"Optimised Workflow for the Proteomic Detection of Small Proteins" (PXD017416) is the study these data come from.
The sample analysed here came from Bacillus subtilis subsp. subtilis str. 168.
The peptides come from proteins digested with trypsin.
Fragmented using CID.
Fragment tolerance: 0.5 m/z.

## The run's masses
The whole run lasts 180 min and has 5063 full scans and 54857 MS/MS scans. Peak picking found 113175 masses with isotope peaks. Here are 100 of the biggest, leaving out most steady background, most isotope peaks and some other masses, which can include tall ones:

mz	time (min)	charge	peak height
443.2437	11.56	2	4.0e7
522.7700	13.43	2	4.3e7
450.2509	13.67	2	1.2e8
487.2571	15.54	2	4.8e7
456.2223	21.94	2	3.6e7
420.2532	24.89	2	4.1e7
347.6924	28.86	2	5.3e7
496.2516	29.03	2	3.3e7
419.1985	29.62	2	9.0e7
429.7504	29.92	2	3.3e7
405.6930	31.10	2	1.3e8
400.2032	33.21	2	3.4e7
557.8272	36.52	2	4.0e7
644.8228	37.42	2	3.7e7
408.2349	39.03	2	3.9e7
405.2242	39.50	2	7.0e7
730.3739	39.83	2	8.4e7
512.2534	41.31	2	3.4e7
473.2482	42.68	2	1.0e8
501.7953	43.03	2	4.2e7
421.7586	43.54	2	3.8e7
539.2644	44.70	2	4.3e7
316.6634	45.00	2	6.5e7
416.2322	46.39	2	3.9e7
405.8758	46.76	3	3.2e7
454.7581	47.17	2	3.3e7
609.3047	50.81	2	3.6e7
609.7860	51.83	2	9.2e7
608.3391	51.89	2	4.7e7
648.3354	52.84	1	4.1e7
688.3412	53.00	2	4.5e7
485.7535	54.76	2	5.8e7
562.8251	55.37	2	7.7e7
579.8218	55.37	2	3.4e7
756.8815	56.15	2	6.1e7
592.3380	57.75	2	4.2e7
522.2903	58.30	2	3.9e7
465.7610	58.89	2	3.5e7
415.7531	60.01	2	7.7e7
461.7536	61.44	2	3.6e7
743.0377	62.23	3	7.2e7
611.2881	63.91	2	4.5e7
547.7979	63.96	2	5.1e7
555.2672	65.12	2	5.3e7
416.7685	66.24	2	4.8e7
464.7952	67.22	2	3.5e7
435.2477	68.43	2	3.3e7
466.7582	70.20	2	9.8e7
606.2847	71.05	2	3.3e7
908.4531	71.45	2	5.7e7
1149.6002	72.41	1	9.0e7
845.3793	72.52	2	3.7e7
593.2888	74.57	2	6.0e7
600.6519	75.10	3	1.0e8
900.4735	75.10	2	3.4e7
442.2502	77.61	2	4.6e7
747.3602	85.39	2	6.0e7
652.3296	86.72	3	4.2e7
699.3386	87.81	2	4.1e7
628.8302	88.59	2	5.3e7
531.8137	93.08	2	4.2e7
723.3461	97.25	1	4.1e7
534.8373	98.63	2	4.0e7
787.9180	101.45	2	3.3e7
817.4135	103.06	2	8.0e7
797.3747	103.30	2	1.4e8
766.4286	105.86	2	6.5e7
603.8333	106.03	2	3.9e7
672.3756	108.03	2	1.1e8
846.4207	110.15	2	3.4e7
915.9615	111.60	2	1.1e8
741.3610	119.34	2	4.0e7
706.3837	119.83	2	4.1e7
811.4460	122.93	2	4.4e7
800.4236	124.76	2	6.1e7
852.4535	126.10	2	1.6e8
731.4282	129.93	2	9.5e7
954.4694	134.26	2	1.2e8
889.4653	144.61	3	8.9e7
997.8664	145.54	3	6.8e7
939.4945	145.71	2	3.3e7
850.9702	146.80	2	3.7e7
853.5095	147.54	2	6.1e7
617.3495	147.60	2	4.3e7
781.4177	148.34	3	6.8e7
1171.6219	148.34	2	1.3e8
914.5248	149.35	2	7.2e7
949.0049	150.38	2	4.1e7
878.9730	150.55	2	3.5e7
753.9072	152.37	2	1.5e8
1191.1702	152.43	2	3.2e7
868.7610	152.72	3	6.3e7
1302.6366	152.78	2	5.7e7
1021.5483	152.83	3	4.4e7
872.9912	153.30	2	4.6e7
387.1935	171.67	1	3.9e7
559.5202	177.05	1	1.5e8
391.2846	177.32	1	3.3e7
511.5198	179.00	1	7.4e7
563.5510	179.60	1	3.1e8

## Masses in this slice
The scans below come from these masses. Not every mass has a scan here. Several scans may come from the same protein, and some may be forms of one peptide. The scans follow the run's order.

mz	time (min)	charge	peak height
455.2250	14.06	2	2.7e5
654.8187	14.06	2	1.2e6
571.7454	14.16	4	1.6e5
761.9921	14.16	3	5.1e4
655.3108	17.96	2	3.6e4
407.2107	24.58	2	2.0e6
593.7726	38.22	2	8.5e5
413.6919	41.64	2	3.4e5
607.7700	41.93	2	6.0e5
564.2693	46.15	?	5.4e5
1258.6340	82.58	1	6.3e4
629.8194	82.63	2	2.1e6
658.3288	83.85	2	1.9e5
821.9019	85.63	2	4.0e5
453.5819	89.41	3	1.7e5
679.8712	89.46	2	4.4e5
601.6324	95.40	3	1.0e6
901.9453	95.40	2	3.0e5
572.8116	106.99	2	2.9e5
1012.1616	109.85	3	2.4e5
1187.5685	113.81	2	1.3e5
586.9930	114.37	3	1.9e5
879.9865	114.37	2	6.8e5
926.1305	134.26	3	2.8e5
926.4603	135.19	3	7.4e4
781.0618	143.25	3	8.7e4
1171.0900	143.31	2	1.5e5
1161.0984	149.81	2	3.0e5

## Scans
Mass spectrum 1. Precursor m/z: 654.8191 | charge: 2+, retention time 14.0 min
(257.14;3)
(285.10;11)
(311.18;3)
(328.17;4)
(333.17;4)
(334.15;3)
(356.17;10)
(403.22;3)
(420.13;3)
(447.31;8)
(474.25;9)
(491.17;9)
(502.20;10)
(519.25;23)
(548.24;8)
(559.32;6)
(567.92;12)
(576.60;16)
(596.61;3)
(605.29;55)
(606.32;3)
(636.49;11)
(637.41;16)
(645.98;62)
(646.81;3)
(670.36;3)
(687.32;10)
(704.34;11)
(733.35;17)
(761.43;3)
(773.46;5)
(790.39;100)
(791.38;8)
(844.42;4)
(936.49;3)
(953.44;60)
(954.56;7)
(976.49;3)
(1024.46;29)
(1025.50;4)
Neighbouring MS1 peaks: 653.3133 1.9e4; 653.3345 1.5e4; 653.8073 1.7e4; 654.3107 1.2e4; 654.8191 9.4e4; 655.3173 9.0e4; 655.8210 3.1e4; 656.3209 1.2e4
Top hit: VGQAYGQGTNSAR (prob. 0.99)
Peak assignments:
(257.14;3) "a3"
(285.10;11) "b3"
(311.18;3) "unknown"
(328.17;4) "a4"
(333.17;4) "y3"
(334.15;3) "unknown"
(356.17;10) "b4"
(403.22;3) "unknown"
(420.13;3) "unknown"
(447.31;8) "y4"
(474.25;9) "unknown"
(491.17;9) "a5"
(502.20;10) "b5-NH3"
(519.25;23) "b5"
(548.24;8) "y5"
(559.32;6) "b6-NH3"
(567.92;12) "y11-H2O^2+"
(576.60;16) "unknown"
(596.61;3) "unknown"
(605.29;55) "y6"
(606.32;3) "y6 iso1"
(636.49;11) "unknown"
(637.41;16) "unknown"
(645.98;62) "p-H2O^2+"
(646.81;3) "unknown"
(670.36;3) "unknown"
(687.32;10) "b7-NH3"
(704.34;11) "b7"
(733.35;17) "y7"
(761.43;3) "b8"
(773.46;5) "y8-NH3"
(790.39;100) "y8"
(791.38;8) "y8 iso1"
(844.42;4) "b9-H2O"
(936.49;3) "y9-NH3"
(953.44;60) "y9"
(954.56;7) "y9 iso1"
(976.49;3) "b10"
(1024.46;29) "y10"
(1025.50;4) "y10 iso1"

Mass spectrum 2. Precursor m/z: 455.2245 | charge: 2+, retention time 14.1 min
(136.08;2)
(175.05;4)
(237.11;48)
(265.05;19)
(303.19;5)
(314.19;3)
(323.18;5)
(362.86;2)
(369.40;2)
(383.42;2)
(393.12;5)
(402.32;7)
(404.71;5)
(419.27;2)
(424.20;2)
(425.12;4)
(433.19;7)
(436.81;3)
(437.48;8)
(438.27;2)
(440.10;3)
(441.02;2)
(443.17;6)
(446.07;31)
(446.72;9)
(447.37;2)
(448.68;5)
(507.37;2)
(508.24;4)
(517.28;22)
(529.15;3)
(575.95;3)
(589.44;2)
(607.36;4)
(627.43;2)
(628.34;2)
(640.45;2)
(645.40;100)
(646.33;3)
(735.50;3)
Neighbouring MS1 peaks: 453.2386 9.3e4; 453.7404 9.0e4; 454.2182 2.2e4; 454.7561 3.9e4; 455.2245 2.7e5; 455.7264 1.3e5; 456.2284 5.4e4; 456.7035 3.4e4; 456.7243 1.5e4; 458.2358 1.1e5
Top hit: TYQDVQR (prob. 0.99)
Peak assignments:
(136.08;2) "immonium Y"
(175.05;4) "y1"
(237.11;48) "a2"
(265.05;19) "b2"
(303.19;5) "y2"
(314.19;3) "unknown"
(323.18;5) "y5^2+"
(362.86;2) "unknown"
(369.40;2) "unknown"
(383.42;2) "unknown"
(393.12;5) "b3"
(402.32;7) "y3"
(404.71;5) "y6^2+"
(419.27;2) "unknown"
(424.20;2) "unknown"
(425.12;4) "unknown"
(433.19;7) "unknown"
(436.81;3) "unknown"
(437.48;8) "unknown"
(438.27;2) "unknown"
(440.10;3) "unknown"
(441.02;2) "unknown"
(443.17;6) "unknown"
(446.07;31) "p-H2O^2+"
(446.72;9) "unknown"
(447.37;2) "unknown"
(448.68;5) "unknown"
(507.37;2) "unknown"
(508.24;4) "b4"
(517.28;22) "y4"
(529.15;3) "unknown"
(575.95;3) "unknown"
(589.44;2) "unknown"
(607.36;4) "b5"
(627.43;2) "unknown"
(628.34;2) "y5-NH3"
(640.45;2) "unknown"
(645.40;100) "y5"
(646.33;3) "y5 iso1"
(735.50;3) "b6"

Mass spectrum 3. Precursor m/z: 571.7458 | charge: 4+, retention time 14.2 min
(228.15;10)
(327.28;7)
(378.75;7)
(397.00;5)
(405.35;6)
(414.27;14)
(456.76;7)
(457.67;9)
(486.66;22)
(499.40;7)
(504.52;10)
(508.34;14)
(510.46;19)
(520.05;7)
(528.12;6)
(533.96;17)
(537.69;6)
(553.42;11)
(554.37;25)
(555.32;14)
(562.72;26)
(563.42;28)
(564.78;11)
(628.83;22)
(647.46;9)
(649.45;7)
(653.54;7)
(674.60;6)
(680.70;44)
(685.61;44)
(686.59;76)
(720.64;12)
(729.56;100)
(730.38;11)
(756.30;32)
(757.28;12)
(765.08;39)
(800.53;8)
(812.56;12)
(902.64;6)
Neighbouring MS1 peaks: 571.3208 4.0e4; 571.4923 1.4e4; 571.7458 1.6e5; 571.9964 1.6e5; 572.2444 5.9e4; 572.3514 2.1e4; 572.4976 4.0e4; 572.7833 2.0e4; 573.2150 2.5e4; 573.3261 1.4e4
Top hit: VQVGDADAASNQSEEEHSHHH (prob. 0.99)
Peak assignments:
(228.15;10) "b2"
(327.28;7) "b3"
(378.75;7) "unknown"
(397.00;5) "unknown"
(405.35;6) "unknown"
(414.27;14) "unknown"
(456.76;7) "y7^2+"
(457.67;9) "b10^2+ or y11^3+"
(486.66;22) "y12^3+"
(499.40;7) "b5"
(504.52;10) "unknown"
(508.34;14) "unknown"
(510.46;19) "y13^3+"
(520.05;7) "unknown"
(528.12;6) "unknown"
(533.96;17) "y14^3+"
(537.69;6) "unknown"
(553.42;11) "b6-NH3"
(554.37;25) "unknown"
(555.32;14) "unknown"
(562.72;26) "unknown"
(563.42;28) "unknown"
(564.78;11) "y9^2+"
(628.83;22) "y10^2+"
(647.46;9) "unknown"
(649.45;7) "unknown"
(653.54;7) "y18^3+"
(674.60;6) "unknown"
(680.70;44) "unknown"
(685.61;44) "y11^2+ or b7"
(686.59;76) "y19^3+ or b14^2+"
(720.64;12) "unknown"
(729.56;100) "y12^2+"
(730.38;11) "unknown"
(756.30;32) "b8"
(757.28;12) "b8 iso1"
(765.08;39) "y13^2+"
(800.53;8) "y14^2+"
(812.56;12) "unknown"
(902.64;6) "unknown"

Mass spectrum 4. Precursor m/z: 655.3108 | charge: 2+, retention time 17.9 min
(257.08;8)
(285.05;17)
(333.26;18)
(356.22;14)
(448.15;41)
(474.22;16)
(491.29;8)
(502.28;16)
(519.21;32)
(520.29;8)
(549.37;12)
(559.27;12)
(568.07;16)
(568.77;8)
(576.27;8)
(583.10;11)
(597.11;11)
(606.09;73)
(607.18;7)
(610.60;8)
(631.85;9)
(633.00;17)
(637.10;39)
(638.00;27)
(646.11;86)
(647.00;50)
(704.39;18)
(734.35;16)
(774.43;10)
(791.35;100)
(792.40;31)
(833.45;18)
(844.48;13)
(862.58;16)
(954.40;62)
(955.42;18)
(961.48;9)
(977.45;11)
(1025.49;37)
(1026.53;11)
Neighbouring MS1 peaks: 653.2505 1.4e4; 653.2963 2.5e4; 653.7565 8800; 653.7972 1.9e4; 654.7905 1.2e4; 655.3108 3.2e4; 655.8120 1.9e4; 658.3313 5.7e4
Against scan 1, this peptide measures about 0.98 Da heavier. Shared peaks include scan 1's b3, b4, b5, b7 and y3.
Top hit: VGQAYGQGTN[+0.9840]SAR (prob. 0.99)
Peak assignments:
(257.08;8) "a3"
(285.05;17) "b3"
(333.26;18) "y3"
(356.22;14) "b4"
(448.15;41) "y4"
(474.22;16) "unknown"
(491.29;8) "a5"
(502.28;16) "b5-NH3"
(519.21;32) "b5"
(520.29;8) "b5 iso1"
(549.37;12) "y5"
(559.27;12) "b6-NH3"
(568.07;16) "unknown"
(568.77;8) "unknown"
(576.27;8) "b6"
(583.10;11) "unknown"
(597.11;11) "unknown"
(606.09;73) "y6 or y12^2+"
(607.18;7) "unknown"
(610.60;8) "unknown"
(631.85;9) "unknown"
(633.00;17) "unknown"
(637.10;39) "unknown"
(638.00;27) "unknown"
(646.11;86) "p-H2O^2+"
(647.00;50) "unknown"
(704.39;18) "b7"
(734.35;16) "y7"
(774.43;10) "y8-NH3"
(791.35;100) "y8"
(792.40;31) "y8 iso1"
(833.45;18) "unknown"
(844.48;13) "b9-H2O"
(862.58;16) "b9"
(954.40;62) "y9"
(955.42;18) "y9 iso1"
(961.48;9) "unknown"
(977.45;11) "b10"
(1025.49;37) "y10"
(1026.53;11) "y10 iso1"

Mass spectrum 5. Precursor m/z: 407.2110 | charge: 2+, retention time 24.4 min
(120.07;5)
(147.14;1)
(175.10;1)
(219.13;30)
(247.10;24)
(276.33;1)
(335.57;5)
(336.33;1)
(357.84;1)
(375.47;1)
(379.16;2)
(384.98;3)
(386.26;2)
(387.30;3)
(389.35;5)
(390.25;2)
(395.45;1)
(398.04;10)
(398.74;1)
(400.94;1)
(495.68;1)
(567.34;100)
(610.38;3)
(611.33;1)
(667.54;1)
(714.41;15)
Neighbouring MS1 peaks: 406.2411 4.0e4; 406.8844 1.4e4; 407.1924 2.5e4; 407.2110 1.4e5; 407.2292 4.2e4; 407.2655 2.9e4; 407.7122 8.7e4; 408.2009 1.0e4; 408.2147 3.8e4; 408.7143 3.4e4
Top hit: not identified

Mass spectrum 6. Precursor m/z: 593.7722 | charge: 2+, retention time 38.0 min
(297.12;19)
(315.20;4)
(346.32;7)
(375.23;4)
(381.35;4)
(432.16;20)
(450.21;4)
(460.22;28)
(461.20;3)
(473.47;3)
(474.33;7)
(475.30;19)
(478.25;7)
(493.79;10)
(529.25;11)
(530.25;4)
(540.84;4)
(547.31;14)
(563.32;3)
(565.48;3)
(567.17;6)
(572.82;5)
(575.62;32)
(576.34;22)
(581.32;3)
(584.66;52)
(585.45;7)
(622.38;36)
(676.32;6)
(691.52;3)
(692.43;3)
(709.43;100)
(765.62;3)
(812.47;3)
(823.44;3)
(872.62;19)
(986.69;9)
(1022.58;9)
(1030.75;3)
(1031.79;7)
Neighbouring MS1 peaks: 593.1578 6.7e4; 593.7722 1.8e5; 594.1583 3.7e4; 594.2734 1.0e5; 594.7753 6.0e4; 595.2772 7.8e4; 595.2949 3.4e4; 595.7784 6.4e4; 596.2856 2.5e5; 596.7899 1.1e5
Top hit: EANYSFEQAK (prob. 0.99)
Peak assignments:
(297.12;19) "b3-H2O"
(315.20;4) "b3"
(346.32;7) "y3"
(375.23;4) "unknown"
(381.35;4) "unknown"
(432.16;20) "unknown"
(450.21;4) "a4"
(460.22;28) "b4-H2O"
(461.20;3) "unknown"
(473.47;3) "unknown"
(474.33;7) "unknown"
(475.30;19) "y4"
(478.25;7) "b4"
(493.79;10) "y8^2+"
(529.25;11) "y9^2+"
(530.25;4) "unknown"
(540.84;4) "unknown"
(547.31;14) "b5-H2O"
(563.32;3) "unknown"
(565.48;3) "unknown"
(567.17;6) "unknown"
(572.82;5) "unknown"
(575.62;32) "unknown"
(576.34;22) "unknown"
(581.32;3) "unknown"
(584.66;52) "p-H2O^2+"
(585.45;7) "unknown"
(622.38;36) "y5"
(676.32;6) "unknown"
(691.52;3) "y6-H2O"
(692.43;3) "unknown"
(709.43;100) "y6"
(765.62;3) "unknown"
(812.47;3) "unknown"
(823.44;3) "b7-H2O"
(872.62;19) "y7"
(986.69;9) "y8"
(1022.58;9) "b9-H2O"
(1030.75;3) "unknown"
(1031.79;7) "unknown"

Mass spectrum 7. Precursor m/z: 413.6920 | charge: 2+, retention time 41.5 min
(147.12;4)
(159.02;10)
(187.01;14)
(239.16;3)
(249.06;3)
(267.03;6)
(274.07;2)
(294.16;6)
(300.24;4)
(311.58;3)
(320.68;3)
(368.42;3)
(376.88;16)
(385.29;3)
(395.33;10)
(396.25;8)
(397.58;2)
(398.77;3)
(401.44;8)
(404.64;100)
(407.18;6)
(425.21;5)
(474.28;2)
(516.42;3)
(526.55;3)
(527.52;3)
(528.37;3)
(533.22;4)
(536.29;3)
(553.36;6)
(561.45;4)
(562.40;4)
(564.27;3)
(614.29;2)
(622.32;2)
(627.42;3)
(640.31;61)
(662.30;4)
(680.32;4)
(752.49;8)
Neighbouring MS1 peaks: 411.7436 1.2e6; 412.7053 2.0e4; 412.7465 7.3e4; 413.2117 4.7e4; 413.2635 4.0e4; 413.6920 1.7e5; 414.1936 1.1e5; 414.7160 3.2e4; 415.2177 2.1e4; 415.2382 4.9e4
Top hit: DASQMFK (prob. 0.99)
Peak assignments:
(147.12;4) "y1"
(159.02;10) "a2"
(187.01;14) "b2"
(239.16;3) "unknown"
(249.06;3) "unknown"
(267.03;6) "unknown"
(274.07;2) "b3"
(294.16;6) "y2"
(300.24;4) "unknown"
(311.58;3) "unknown"
(320.68;3) "y5^2+"
(368.42;3) "unknown"
(376.88;16) "unknown"
(385.29;3) "unknown"
(395.33;10) "unknown"
(396.25;8) "unknown"
(397.58;2) "unknown"
(398.77;3) "unknown"
(401.44;8) "unknown"
(404.64;100) "p-H2O^2+"
(407.18;6) "y3-H2O"
(425.21;5) "y3"
(474.28;2) "unknown"
(516.42;3) "unknown"
(526.55;3) "unknown"
(527.52;3) "unknown"
(528.37;3) "unknown"
(533.22;4) "b5"
(536.29;3) "y4-NH3"
(553.36;6) "y4"
(561.45;4) "unknown"
(562.40;4) "unknown"
(564.27;3) "unknown"
(614.29;2) "unknown"
(622.32;2) "y5-H2O"
(627.42;3) "unknown"
(640.31;61) "y5"
(662.30;4) "b6-H2O"
(680.32;4) "b6"
(752.49;8) "unknown"

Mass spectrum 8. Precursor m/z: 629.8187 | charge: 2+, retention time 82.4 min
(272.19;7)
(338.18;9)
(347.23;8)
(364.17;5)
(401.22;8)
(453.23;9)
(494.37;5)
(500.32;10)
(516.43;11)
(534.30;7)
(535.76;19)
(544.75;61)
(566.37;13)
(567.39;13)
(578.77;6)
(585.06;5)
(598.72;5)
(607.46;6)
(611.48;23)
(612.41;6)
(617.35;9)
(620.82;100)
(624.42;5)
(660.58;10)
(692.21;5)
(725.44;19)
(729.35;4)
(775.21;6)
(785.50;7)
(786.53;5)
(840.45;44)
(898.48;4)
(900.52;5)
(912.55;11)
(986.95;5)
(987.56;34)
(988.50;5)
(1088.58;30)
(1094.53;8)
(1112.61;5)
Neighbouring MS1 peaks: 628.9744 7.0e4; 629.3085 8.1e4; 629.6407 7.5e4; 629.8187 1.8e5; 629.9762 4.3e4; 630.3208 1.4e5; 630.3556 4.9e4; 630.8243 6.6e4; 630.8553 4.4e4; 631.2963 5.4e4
Top hit: GITFDTGGYSIK (prob. 0.99)
Peak assignments:
(272.19;7) "b3"
(338.18;9) "unknown"
(347.23;8) "y3"
(364.17;5) "unknown"
(401.22;8) "b4-H2O"
(453.23;9) "unknown"
(494.37;5) "y9^2+"
(500.32;10) "unknown"
(516.43;11) "b5-H2O"
(534.30;7) "b5"
(535.76;19) "y10-H2O^2+"
(544.75;61) "y10^2+"
(566.37;13) "unknown"
(567.39;13) "y5"
(578.77;6) "unknown"
(585.06;5) "unknown"
(598.72;5) "unknown"
(607.46;6) "unknown"
(611.48;23) "unknown"
(612.41;6) "unknown"
(617.35;9) "b6-H2O"
(620.82;100) "p-H2O^2+"
(624.42;5) "y6"
(660.58;10) "unknown"
(692.21;5) "unknown"
(725.44;19) "y7"
(729.35;4) "unknown"
(775.21;6) "unknown"
(785.50;7) "unknown"
(786.53;5) "unknown"
(840.45;44) "y8"
(898.48;4) "unknown"
(900.52;5) "unknown"
(912.55;11) "b9"
(986.95;5) "unknown"
(987.56;34) "y9"
(988.50;5) "y9 iso1"
(1088.58;30) "y10"
(1094.53;8) "b11-H2O"
(1112.61;5) "b11"

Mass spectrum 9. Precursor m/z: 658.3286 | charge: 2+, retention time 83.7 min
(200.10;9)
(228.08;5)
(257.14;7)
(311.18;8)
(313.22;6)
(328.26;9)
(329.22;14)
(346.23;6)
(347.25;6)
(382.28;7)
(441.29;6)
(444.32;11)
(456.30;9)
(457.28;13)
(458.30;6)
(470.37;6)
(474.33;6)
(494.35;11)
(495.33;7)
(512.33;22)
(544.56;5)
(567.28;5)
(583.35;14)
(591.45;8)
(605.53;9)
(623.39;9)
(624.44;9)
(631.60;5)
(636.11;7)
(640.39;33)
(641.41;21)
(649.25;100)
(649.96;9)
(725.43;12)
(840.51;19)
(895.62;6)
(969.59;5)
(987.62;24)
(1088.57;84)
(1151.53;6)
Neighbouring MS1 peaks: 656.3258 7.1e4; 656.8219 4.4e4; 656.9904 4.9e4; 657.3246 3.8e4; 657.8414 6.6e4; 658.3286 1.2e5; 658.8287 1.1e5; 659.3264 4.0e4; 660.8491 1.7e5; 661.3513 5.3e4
Relative to scan 8, the neutral mass is about 57.02 Da heavier. Recurring here: scan 8's y5, y6, y7, y8, y9, y9^2+ and y10. Moved by the same mass: scan 8's b3 to 329.22, b5 to 591.45.
Top hit: [+57.0215]-GITFDTGGYSIK (prob. 0.65)
Peak assignments:
(200.10;9) "a2"
(228.08;5) "b2"
(257.14;7) "unknown"
(311.18;8) "b3-H2O"
(313.22;6) "unknown"
(328.26;9) "unknown"
(329.22;14) "b3"
(346.23;6) "unknown"
(347.25;6) "unknown"
(382.28;7) "unknown"
(441.29;6) "unknown"
(444.32;11) "unknown"
(456.30;9) "unknown"
(457.28;13) "unknown"
(458.30;6) "unknown"
(470.37;6) "unknown"
(474.33;6) "unknown"
(494.35;11) "y9^2+"
(495.33;7) "unknown"
(512.33;22) "unknown"
(544.56;5) "unknown"
(567.28;5) "y5"
(583.35;14) "unknown"
(591.45;8) "b5"
(605.53;9) "unknown"
(623.39;9) "unknown"
(624.44;9) "y6"
(631.60;5) "unknown"
(636.11;7) "unknown"
(640.39;33) "unknown"
(641.41;21) "unknown"
(649.25;100) "p-H2O^2+"
(649.96;9) "unknown"
(725.43;12) "y7"
(840.51;19) "y8"
(895.62;6) "unknown"
(969.59;5) "unknown"
(987.62;24) "y9"
(1088.57;84) "y10"
(1151.53;6) "b11-H2O"

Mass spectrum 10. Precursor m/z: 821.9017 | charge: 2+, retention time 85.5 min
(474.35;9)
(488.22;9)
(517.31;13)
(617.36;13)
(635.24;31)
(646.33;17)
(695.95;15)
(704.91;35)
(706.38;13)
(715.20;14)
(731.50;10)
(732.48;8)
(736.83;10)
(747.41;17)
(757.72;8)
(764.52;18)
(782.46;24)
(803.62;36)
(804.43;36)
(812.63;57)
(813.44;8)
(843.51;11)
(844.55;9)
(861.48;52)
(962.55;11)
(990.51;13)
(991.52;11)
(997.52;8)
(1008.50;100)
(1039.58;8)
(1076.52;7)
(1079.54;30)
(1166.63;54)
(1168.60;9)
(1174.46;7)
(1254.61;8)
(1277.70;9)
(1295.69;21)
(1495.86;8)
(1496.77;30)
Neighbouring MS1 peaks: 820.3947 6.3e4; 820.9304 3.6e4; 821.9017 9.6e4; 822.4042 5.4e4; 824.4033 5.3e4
Top hit: AYLESAFNTEQLEK (prob. 0.99)
Peak assignments:
(474.35;9) "unknown"
(488.22;9) "unknown"
(517.31;13) "y4"
(617.36;13) "b6-H2O"
(635.24;31) "b6"
(646.33;17) "y5"
(695.95;15) "y12-H2O^2+"
(704.91;35) "y12^2+"
(706.38;13) "unknown"
(715.20;14) "unknown"
(731.50;10) "unknown"
(732.48;8) "unknown"
(736.83;10) "unknown"
(747.41;17) "y6"
(757.72;8) "unknown"
(764.52;18) "unknown"
(782.46;24) "b7"
(803.62;36) "unknown"
(804.43;36) "unknown"
(812.63;57) "p-H2O^2+"
(813.44;8) "unknown"
(843.51;11) "y7-H2O"
(844.55;9) "unknown"
(861.48;52) "y7"
(962.55;11) "unknown"
(990.51;13) "y8-H2O"
(991.52;11) "unknown"
(997.52;8) "b9"
(1008.50;100) "y8"
(1039.58;8) "unknown"
(1076.52;7) "unknown"
(1079.54;30) "y9"
(1166.63;54) "y10"
(1168.60;9) "unknown"
(1174.46;7) "unknown"
(1254.61;8) "b11"
(1277.70;9) "y11-H2O"
(1295.69;21) "y11"
(1495.86;8) "unknown"
(1496.77;30) "b13"

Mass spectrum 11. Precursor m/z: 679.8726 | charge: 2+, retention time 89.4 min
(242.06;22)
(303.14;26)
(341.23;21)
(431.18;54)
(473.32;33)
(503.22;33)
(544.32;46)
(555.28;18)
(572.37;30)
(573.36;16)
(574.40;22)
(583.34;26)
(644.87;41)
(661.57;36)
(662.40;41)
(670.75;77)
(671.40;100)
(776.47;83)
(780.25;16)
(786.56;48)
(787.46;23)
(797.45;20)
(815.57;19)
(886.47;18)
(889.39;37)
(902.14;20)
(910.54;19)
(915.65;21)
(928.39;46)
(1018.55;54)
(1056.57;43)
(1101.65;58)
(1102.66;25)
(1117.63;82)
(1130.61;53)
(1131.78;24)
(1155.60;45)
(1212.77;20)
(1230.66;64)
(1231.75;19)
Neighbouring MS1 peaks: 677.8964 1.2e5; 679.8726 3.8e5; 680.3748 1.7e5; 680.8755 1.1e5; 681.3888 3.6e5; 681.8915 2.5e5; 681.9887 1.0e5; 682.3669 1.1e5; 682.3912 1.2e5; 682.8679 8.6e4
Top hit: KEWEDVVGLVGK (prob. 0.99)
Peak assignments:
(242.06;22) "unknown"
(303.14;26) "y3"
(341.23;21) "unknown"
(431.18;54) "unknown"
(473.32;33) "y5"
(503.22;33) "unknown"
(544.32;46) "unknown"
(555.28;18) "b4-H2O"
(572.37;30) "y6"
(573.36;16) "unknown"
(574.40;22) "unknown"
(583.34;26) "unknown"
(644.87;41) "unknown"
(661.57;36) "unknown"
(662.40;41) "unknown"
(670.75;77) "p-H2O^2+"
(671.40;100) "unknown"
(776.47;83) "unknown"
(780.25;16) "unknown"
(786.56;48) "y8"
(787.46;23) "unknown"
(797.45;20) "unknown"
(815.57;19) "unknown"
(886.47;18) "b7"
(889.39;37) "unknown"
(902.14;20) "unknown"
(910.54;19) "unknown"
(915.65;21) "y9"
(928.39;46) "unknown"
(1018.55;54) "unknown"
(1056.57;43) "b9"
(1101.65;58) "y10"
(1102.66;25) "y10 iso1"
(1117.63;82) "unknown"
(1130.61;53) "unknown"
(1131.78;24) "unknown"
(1155.60;45) "b10"
(1212.77;20) "b11"
(1230.66;64) "y11"
(1231.75;19) "y11 iso1"

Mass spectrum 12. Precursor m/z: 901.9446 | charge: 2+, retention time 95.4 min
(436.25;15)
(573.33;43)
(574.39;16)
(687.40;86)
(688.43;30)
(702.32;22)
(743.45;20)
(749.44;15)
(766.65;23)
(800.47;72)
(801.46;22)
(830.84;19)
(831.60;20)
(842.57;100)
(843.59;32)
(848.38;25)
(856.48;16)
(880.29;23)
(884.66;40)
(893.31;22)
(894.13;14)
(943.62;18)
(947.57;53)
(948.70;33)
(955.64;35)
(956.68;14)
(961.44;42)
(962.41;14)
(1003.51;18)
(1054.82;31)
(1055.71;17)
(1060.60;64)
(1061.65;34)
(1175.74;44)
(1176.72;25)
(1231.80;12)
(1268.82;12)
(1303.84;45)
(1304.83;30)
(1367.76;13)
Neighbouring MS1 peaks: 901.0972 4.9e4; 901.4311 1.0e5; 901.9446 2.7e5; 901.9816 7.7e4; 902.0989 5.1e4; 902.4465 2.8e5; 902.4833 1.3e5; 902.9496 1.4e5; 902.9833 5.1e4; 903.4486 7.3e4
Top hit: AAEEVQDLFINHNFR (prob. 0.99)
Peak assignments:
(436.25;15) "y3"
(573.33;43) "y4"
(574.39;16) "y4 iso1"
(687.40;86) "y5"
(688.43;30) "y5 iso1"
(702.32;22) "unknown"
(743.45;20) "b7"
(749.44;15) "unknown"
(766.65;23) "y12^2+"
(800.47;72) "y6"
(801.46;22) "y6 iso1"
(830.84;19) "unknown"
(831.60;20) "unknown"
(842.57;100) "unknown"
(843.59;32) "unknown"
(848.38;25) "unknown"
(856.48;16) "b8"
(880.29;23) "unknown"
(884.66;40) "unknown"
(893.31;22) "p-H2O^2+"
(894.13;14) "unknown"
(943.62;18) "unknown"
(947.57;53) "y7"
(948.70;33) "y7 iso1"
(955.64;35) "unknown"
(956.68;14) "unknown"
(961.44;42) "unknown"
(962.41;14) "unknown"
(1003.51;18) "b9"
(1054.82;31) "unknown"
(1055.71;17) "unknown"
(1060.60;64) "y8"
(1061.65;34) "y8 iso1"
(1175.74;44) "y9"
(1176.72;25) "y9 iso1"
(1231.80;12) "unknown"
(1268.82;12) "unknown"
(1303.84;45) "y10"
(1304.83;30) "y10 iso1"
(1367.76;13) "b12"

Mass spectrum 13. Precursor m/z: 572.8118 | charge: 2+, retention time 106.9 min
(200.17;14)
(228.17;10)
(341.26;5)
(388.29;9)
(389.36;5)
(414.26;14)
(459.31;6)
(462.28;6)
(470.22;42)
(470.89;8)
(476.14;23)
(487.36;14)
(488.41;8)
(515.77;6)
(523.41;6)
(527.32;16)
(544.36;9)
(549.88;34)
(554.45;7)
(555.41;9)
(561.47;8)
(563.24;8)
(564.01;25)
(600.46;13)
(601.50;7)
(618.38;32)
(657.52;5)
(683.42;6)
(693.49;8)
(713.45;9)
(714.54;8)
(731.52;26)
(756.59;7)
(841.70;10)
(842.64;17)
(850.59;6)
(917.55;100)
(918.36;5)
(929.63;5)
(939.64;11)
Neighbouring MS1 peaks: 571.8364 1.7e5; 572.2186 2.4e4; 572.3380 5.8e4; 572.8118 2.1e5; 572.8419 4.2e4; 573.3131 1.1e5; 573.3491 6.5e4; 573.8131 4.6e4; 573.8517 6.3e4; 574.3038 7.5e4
Top hit: NIWLGVWEK (prob. 0.99)
Peak assignments:
(200.17;14) "a2"
(228.17;10) "b2"
(341.26;5) "unknown"
(388.29;9) "unknown"
(389.36;5) "unknown"
(414.26;14) "b3"
(459.31;6) "y7^2+"
(462.28;6) "y3"
(470.22;42) "unknown"
(470.89;8) "unknown"
(476.14;23) "unknown"
(487.36;14) "unknown"
(488.41;8) "unknown"
(515.77;6) "y8^2+"
(523.41;6) "unknown"
(527.32;16) "b4"
(544.36;9) "y4-NH3"
(549.88;34) "unknown"
(554.45;7) "unknown"
(555.41;9) "unknown"
(561.47;8) "y4"
(563.24;8) "unknown"
(564.01;25) "p-H2O^2+"
(600.46;13) "unknown"
(601.50;7) "unknown"
(618.38;32) "y5"
(657.52;5) "unknown"
(683.42;6) "b6"
(693.49;8) "unknown"
(713.45;9) "y6-H2O"
(714.54;8) "unknown"
(731.52;26) "y6"
(756.59;7) "unknown"
(841.70;10) "unknown"
(842.64;17) "unknown"
(850.59;6) "unknown"
(917.55;100) "y7"
(918.36;5) "y7 iso1"
(929.63;5) "unknown"
(939.64;11) "unknown"

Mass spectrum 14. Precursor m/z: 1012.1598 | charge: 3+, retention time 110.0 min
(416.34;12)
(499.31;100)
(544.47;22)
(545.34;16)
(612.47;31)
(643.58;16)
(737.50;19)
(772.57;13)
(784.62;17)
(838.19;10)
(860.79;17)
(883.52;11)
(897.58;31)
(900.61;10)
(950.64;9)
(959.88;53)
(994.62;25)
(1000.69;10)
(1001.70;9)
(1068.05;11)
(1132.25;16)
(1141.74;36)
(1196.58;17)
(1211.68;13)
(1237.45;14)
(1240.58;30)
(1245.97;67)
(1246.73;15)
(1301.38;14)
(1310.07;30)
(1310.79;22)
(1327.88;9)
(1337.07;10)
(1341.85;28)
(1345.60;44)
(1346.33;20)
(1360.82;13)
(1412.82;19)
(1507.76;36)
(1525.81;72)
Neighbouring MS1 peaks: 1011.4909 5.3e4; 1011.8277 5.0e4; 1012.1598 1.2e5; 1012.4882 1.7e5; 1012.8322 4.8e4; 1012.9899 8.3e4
Top hit: SNEPDKQ[+0.9840]IEAVYVVTDEDTQEVQAGLR (prob. 0.20); SN[+0.9840]EPDKQIEAVYVVTDEDTQEVQAGLR (prob. 0.20)
Too few site-determining ions to place the modification firmly.
Peak assignments (first sequence):
(416.34;12) "y4"
(499.31;100) "unknown"
(544.47;22) "y5"
(545.34;16) "unknown"
(612.47;31) "unknown"
(643.58;16) "y6"
(737.50;19) "unknown"
(772.57;13) "y7"
(784.62;17) "unknown"
(838.19;10) "b15^2+"
(860.79;17) "unknown"
(883.52;11) "y8-NH3"
(897.58;31) "unknown"
(900.61;10) "y8"
(950.64;9) "unknown"
(959.88;53) "b17^2+"
(994.62;25) "unknown"
(1000.69;10) "unknown"
(1001.70;9) "unknown"
(1068.05;11) "b19^2+"
(1132.25;16) "b20^2+"
(1141.74;36) "unknown"
(1196.58;17) "b21^2+"
(1211.68;13) "unknown"
(1237.45;14) "b22-H2O^2+"
(1240.58;30) "unknown"
(1245.97;67) "y11 or b22^2+"
(1246.73;15) "unknown"
(1301.38;14) "b23-H2O^2+"
(1310.07;30) "b23^2+"
(1310.79;22) "unknown"
(1327.88;9) "unknown"
(1337.07;10) "unknown"
(1341.85;28) "unknown"
(1345.60;44) "b24^2+"
(1346.33;20) "unknown"
(1360.82;13) "y12"
(1412.82;19) "unknown"
(1507.76;36) "unknown"
(1525.81;72) "unknown"

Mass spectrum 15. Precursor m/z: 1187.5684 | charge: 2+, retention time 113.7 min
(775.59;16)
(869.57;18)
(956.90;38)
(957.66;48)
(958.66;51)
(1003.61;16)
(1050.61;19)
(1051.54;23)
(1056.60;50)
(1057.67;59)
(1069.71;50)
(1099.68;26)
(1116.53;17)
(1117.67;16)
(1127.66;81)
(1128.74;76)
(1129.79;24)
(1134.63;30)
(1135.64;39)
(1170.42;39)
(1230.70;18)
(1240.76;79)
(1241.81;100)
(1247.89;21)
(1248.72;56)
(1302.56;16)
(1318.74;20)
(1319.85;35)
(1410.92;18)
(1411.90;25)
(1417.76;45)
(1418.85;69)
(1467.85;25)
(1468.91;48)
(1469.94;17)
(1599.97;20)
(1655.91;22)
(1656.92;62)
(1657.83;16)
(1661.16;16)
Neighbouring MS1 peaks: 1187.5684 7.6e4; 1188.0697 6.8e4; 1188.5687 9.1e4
Top hit: SEMEELGMGGILAVNQGSTEPPK (prob. 0.90)
Peak assignments:
(775.59;16) "unknown"
(869.57;18) "unknown"
(956.90;38) "unknown"
(957.66;48) "y9"
(958.66;51) "unknown"
(1003.61;16) "b10-H2O"
(1050.61;19) "unknown"
(1051.54;23) "unknown"
(1056.60;50) "y10"
(1057.67;59) "unknown"
(1069.71;50) "unknown"
(1099.68;26) "unknown"
(1116.53;17) "b11-H2O"
(1117.67;16) "b11-H2O iso1"
(1127.66;81) "y11"
(1128.74;76) "unknown"
(1129.79;24) "unknown"
(1134.63;30) "b11"
(1135.64;39) "unknown"
(1170.42;39) "unknown"
(1230.70;18) "unknown"
(1240.76;79) "y12"
(1241.81;100) "unknown"
(1247.89;21) "unknown"
(1248.72;56) "unknown"
(1302.56;16) "unknown"
(1318.74;20) "b13"
(1319.85;35) "unknown"
(1410.92;18) "y14"
(1411.90;25) "unknown"
(1417.76;45) "b14"
(1418.85;69) "unknown"
(1467.85;25) "y15"
(1468.91;48) "unknown"
(1469.94;17) "unknown"
(1599.97;20) "unknown"
(1655.91;22) "y17"
(1656.92;62) "unknown"
(1657.83;16) "unknown"
(1661.16;16) "unknown"

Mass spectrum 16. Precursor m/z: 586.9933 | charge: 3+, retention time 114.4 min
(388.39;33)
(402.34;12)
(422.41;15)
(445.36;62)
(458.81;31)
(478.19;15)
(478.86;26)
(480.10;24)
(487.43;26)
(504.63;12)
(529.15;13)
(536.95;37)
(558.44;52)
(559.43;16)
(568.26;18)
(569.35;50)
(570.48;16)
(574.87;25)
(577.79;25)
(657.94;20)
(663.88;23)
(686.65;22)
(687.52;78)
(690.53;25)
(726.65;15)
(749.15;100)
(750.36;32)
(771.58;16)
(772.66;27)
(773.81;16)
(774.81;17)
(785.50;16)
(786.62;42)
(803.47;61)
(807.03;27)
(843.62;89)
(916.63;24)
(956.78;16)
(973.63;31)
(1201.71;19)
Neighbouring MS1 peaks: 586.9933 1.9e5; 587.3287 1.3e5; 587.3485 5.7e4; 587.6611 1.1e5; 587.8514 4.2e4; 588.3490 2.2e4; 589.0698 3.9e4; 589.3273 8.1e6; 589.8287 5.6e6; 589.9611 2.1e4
Top hit: VYTNPDIIGVEIGGALK (prob. 0.99)
Peak assignments:
(388.39;33) "y4"
(402.34;12) "b7^2+"
(422.41;15) "y9^2+"
(445.36;62) "y5"
(458.81;31) "b8^2+"
(478.19;15) "unknown"
(478.86;26) "unknown"
(480.10;24) "unknown"
(487.43;26) "b9^2+"
(504.63;12) "unknown"
(529.15;13) "unknown"
(536.95;37) "b10^2+"
(558.44;52) "y6"
(559.43;16) "y6 iso1"
(568.26;18) "unknown"
(569.35;50) "unknown"
(570.48;16) "unknown"
(574.87;25) "unknown"
(577.79;25) "unknown"
(657.94;20) "b12^2+"
(663.88;23) "unknown"
(686.65;22) "b13^2+"
(687.52;78) "y7"
(690.53;25) "unknown"
(726.65;15) "unknown"
(749.15;100) "y15^2+"
(750.36;32) "unknown"
(771.58;16) "unknown"
(772.66;27) "unknown"
(773.81;16) "unknown"
(774.81;17) "unknown"
(785.50;16) "b7-H2O"
(786.62;42) "y8"
(803.47;61) "b7"
(807.03;27) "b16^2+"
(843.62;89) "y9"
(916.63;24) "b8"
(956.78;16) "y10"
(973.63;31) "b9"
(1201.71;19) "b11"

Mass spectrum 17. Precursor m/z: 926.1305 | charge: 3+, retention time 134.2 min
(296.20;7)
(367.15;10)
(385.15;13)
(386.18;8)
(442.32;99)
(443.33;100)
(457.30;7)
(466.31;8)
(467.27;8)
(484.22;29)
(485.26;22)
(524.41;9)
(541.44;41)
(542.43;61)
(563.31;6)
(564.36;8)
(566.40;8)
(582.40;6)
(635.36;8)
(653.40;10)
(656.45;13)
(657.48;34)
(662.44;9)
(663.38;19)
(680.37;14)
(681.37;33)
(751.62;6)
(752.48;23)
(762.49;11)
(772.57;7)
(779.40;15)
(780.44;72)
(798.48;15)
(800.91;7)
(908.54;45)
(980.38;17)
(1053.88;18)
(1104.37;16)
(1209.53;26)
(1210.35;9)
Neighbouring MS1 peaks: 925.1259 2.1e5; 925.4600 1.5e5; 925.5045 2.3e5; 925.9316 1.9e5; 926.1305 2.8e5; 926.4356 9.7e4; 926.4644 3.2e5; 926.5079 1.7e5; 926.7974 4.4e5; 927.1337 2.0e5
Top hit: MGGNPLTFSGLTGVGDLIVTC[+57.0215]TSVHSR (prob. 0.90)
Peak assignments:
(296.20;7) "unknown"
(367.15;10) "unknown"
(385.15;13) "unknown"
(386.18;8) "unknown"
(442.32;99) "unknown"
(443.33;100) "unknown"
(457.30;7) "b5"
(466.31;8) "unknown"
(467.27;8) "unknown"
(484.22;29) "unknown"
(485.26;22) "unknown"
(524.41;9) "unknown"
(541.44;41) "unknown"
(542.43;61) "unknown"
(563.31;6) "unknown"
(564.36;8) "unknown"
(566.40;8) "unknown"
(582.40;6) "unknown"
(635.36;8) "unknown"
(653.40;10) "b7-H2O"
(656.45;13) "unknown"
(657.48;34) "unknown"
(662.44;9) "unknown"
(663.38;19) "unknown"
(680.37;14) "unknown"
(681.37;33) "unknown"
(751.62;6) "unknown"
(752.48;23) "unknown"
(762.49;11) "unknown"
(772.57;7) "y14^2+"
(779.40;15) "unknown"
(780.44;72) "unknown"
(798.48;15) "unknown"
(800.91;7) "unknown"
(908.54;45) "unknown"
(980.38;17) "y19^2+"
(1053.88;18) "y20^2+"
(1104.37;16) "y21^2+"
(1209.53;26) "y23^2+"
(1210.35;9) "unknown"

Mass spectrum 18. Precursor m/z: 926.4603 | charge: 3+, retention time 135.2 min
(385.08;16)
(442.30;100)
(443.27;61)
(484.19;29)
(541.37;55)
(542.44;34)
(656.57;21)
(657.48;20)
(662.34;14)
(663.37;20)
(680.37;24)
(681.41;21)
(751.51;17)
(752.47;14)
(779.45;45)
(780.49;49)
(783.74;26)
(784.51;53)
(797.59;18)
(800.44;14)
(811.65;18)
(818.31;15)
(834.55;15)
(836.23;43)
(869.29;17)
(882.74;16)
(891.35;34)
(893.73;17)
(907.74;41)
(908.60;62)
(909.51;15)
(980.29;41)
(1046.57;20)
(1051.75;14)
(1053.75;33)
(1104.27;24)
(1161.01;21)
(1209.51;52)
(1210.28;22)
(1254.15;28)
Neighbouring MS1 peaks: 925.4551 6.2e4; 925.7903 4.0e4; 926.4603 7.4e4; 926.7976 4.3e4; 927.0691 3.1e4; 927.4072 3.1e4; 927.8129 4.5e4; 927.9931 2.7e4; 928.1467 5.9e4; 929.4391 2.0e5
Top hit: MGGN[+0.9840]PLTFSGLTGVGDLIVTC[+57.0215]TSVHSR (prob. 0.15); MGGNPLTFSGLTGVGDLIVTC[+57.0215]TSVHSR via the M+1 peak (prob. 0.10)
Either deamidation, or the instrument picked a heavier isotope.
Peak assignments (first sequence):
(385.08;16) "unknown"
(442.30;100) "unknown"
(443.27;61) "unknown"
(484.19;29) "unknown"
(541.37;55) "unknown"
(542.44;34) "unknown"
(656.57;21) "unknown"
(657.48;20) "unknown"
(662.34;14) "unknown"
(663.37;20) "unknown"
(680.37;24) "unknown"
(681.41;21) "unknown"
(751.51;17) "unknown"
(752.47;14) "unknown"
(779.45;45) "unknown"
(780.49;49) "unknown"
(783.74;26) "unknown"
(784.51;53) "unknown"
(797.59;18) "unknown"
(800.44;14) "unknown"
(811.65;18) "unknown"
(818.31;15) "unknown"
(834.55;15) "unknown"
(836.23;43) "unknown"
(869.29;17) "unknown"
(882.74;16) "unknown"
(891.35;34) "unknown"
(893.73;17) "unknown"
(907.74;41) "unknown"
(908.60;62) "unknown"
(909.51;15) "unknown"
(980.29;41) "y19^2+"
(1046.57;20) "y9 or b21^2+"
(1051.75;14) "unknown"
(1053.75;33) "y20^2+"
(1104.27;24) "y21^2+"
(1161.01;21) "y22^2+"
(1209.51;52) "y23^2+"
(1210.28;22) "unknown"
(1254.15;28) "unknown"

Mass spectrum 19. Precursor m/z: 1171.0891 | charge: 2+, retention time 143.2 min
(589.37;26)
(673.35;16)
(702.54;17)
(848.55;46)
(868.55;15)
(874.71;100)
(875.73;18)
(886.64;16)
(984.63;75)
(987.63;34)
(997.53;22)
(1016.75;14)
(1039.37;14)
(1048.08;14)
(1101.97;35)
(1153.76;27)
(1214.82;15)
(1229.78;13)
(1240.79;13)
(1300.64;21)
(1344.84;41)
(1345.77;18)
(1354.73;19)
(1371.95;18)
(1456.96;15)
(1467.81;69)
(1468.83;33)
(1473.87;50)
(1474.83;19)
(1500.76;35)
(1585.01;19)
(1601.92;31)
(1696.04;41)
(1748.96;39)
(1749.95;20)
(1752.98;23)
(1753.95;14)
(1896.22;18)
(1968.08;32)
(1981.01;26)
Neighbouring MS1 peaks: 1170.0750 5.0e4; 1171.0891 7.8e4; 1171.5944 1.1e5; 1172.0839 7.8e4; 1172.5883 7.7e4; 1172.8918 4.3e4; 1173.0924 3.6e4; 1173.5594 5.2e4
Top hit: VFQAFFQEDQNIGDIDILTK (prob. 0.99)
Peak assignments:
(589.37;26) "y5"
(673.35;16) "y12^2+"
(702.54;17) "y6"
(848.55;46) "unknown"
(868.55;15) "b7"
(874.71;100) "y8"
(875.73;18) "y8 iso1"
(886.64;16) "unknown"
(984.63;75) "unknown"
(987.63;34) "y9"
(997.53;22) "b8"
(1016.75;14) "unknown"
(1039.37;14) "y18-H2O^2+"
(1048.08;14) "y18^2+"
(1101.97;35) "y10"
(1153.76;27) "unknown"
(1214.82;15) "unknown"
(1229.78;13) "y11"
(1240.79;13) "b10"
(1300.64;21) "unknown"
(1344.84;41) "y12"
(1345.77;18) "y12 iso1"
(1354.73;19) "b11"
(1371.95;18) "unknown"
(1456.96;15) "unknown"
(1467.81;69) "b12"
(1468.83;33) "b12 iso1"
(1473.87;50) "y13"
(1474.83;19) "y13 iso1"
(1500.76;35) "unknown"
(1585.01;19) "unknown"
(1601.92;31) "y14"
(1696.04;41) "unknown"
(1748.96;39) "y15"
(1749.95;20) "y15 iso1"
(1752.98;23) "b15"
(1753.95;14) "b15 iso1"
(1896.22;18) "y16"
(1968.08;32) "unknown"
(1981.01;26) "b17"

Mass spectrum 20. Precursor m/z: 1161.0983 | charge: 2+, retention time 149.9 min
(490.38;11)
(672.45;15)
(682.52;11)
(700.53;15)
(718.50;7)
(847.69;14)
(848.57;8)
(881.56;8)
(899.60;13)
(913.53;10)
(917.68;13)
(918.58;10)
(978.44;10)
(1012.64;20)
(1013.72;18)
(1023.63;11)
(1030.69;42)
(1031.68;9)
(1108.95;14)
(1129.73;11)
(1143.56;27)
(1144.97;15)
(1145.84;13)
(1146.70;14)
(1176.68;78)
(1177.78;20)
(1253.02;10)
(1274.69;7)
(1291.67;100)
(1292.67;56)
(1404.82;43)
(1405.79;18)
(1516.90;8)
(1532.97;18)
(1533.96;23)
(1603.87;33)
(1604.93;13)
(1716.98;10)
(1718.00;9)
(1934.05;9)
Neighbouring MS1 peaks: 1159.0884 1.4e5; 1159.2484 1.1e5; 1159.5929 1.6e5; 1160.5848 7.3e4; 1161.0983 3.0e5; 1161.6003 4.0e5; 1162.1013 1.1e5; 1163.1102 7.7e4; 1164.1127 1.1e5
Top hit: VTVASFIAQLDPTMDELTEIK (prob. 0.90)
Peak assignments:
(490.38;11) "y4"
(672.45;15) "unknown"
(682.52;11) "unknown"
(700.53;15) "b7-H2O"
(718.50;7) "b7"
(847.69;14) "y7"
(848.57;8) "y7 iso1"
(881.56;8) "unknown"
(899.60;13) "b9-H2O"
(913.53;10) "unknown"
(917.68;13) "b9"
(918.58;10) "b9 iso1"
(978.44;10) "y8"
(1012.64;20) "b10-H2O"
(1013.72;18) "unknown"
(1023.63;11) "unknown"
(1030.69;42) "b10"
(1031.68;9) "b10 iso1"
(1108.95;14) "unknown"
(1129.73;11) "unknown"
(1143.56;27) "unknown"
(1144.97;15) "unknown"
(1145.84;13) "unknown"
(1146.70;14) "unknown"
(1176.68;78) "y10"
(1177.78;20) "y10 iso1"
(1253.02;10) "unknown"
(1274.69;7) "y11-NH3"
(1291.67;100) "y11"
(1292.67;56) "y11 iso1"
(1404.82;43) "y12"
(1405.79;18) "y12 iso1"
(1516.90;8) "unknown"
(1532.97;18) "y13"
(1533.96;23) "unknown"
(1603.87;33) "y14"
(1604.93;13) "y14 iso1"
(1716.98;10) "y15"
(1718.00;9) "y15 iso1"
(1934.05;9) "y17-NH3"

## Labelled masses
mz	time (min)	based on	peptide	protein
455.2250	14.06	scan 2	TYQDVQR	ywbO
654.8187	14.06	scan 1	VGQAYGQGTNSAR	pepA
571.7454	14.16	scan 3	VQVGDADAASNQSEEEHSHHH	ytkA
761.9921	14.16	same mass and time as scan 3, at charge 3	VQVGDADAASNQSEEEHSHHH	ytkA
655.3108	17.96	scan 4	VGQAYGQGTN[+0.9840]SAR	pepA
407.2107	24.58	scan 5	not assigned	-
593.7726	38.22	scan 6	EANYSFEQAK	pepA
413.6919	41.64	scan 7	DASQMFK	ytkA
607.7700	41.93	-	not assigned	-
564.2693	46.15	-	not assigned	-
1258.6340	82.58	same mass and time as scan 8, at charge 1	GITFDTGGYSIK	pepA
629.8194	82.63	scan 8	GITFDTGGYSIK	pepA
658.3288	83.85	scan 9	[+57.0215]-GITFDTGGYSIK (uncertain)	pepA, if the peptide is right
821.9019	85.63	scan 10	AYLESAFNTEQLEK	paiA
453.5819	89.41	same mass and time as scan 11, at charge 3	KEWEDVVGLVGK	pepA
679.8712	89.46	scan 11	KEWEDVVGLVGK	pepA
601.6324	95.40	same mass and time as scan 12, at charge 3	AAEEVQDLFINHNFR	gpsA
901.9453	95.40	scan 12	AAEEVQDLFINHNFR	gpsA
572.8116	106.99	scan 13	NIWLGVWEK	paiA
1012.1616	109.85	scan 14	SNEPDKQ[+0.9840]IEAVYVVTDEDTQEVQAGLR (only a guess)	pepA, if the peptide is right
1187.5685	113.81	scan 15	SEMEELGMGGILAVNQGSTEPPK	pepA
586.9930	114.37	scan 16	VYTNPDIIGVEIGGALK	gpsA
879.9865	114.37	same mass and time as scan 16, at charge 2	VYTNPDIIGVEIGGALK	gpsA
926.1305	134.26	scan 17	MGGNPLTFSGLTGVGDLIVTC[+57.0215]TSVHSR	gpsA
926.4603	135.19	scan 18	MGGN[+0.9840]PLTFSGLTGVGDLIVTC[+57.0215]TSVHSR (only a guess)	gpsA, if the peptide is right
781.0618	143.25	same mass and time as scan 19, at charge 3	VFQAFFQEDQNIGDIDILTK	ywbO
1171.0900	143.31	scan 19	VFQAFFQEDQNIGDIDILTK	ywbO
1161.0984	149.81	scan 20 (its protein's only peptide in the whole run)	VTVASFIAQLDPTMDELTEIK	spoIIAB (rests on one peptide)

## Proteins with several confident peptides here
- Scans 1, 4, 6, 8, 11 and 15: 5 peptides of Probable cytosol aminopeptidase (pepA, O32106). These scans cover residues 77-86, 170-182, 218-240 and 250-273 of its 500 residues. Scans 9 and 14 may belong here too.
- Scans 2 and 19: 2 peptides of Uncharacterized protein YwbO (ywbO, P39598). These scans cover residues 110-129 and 149-155 of its 200 residues.
- Scans 3 and 7: 2 peptides of Uncharacterized protein YtkA (ytkA, P40768). These scans cover residues 80-86 and 125-145 of its 145 residues.
- Scans 10 and 13: 2 peptides of Spermidine/spermine N(1)-acetyltransferase (paiA, P21340). These scans cover residues 39-52 and 126-134 of its 172 residues.
- Scans 12, 16 and 17: 3 peptides of Glycerol-3-phosphate dehydrogenase [NAD(P)+] (gpsA, P46919). These scans cover residues 161-192 and 230-256 of its 345 residues. Scan 18 may belong here too.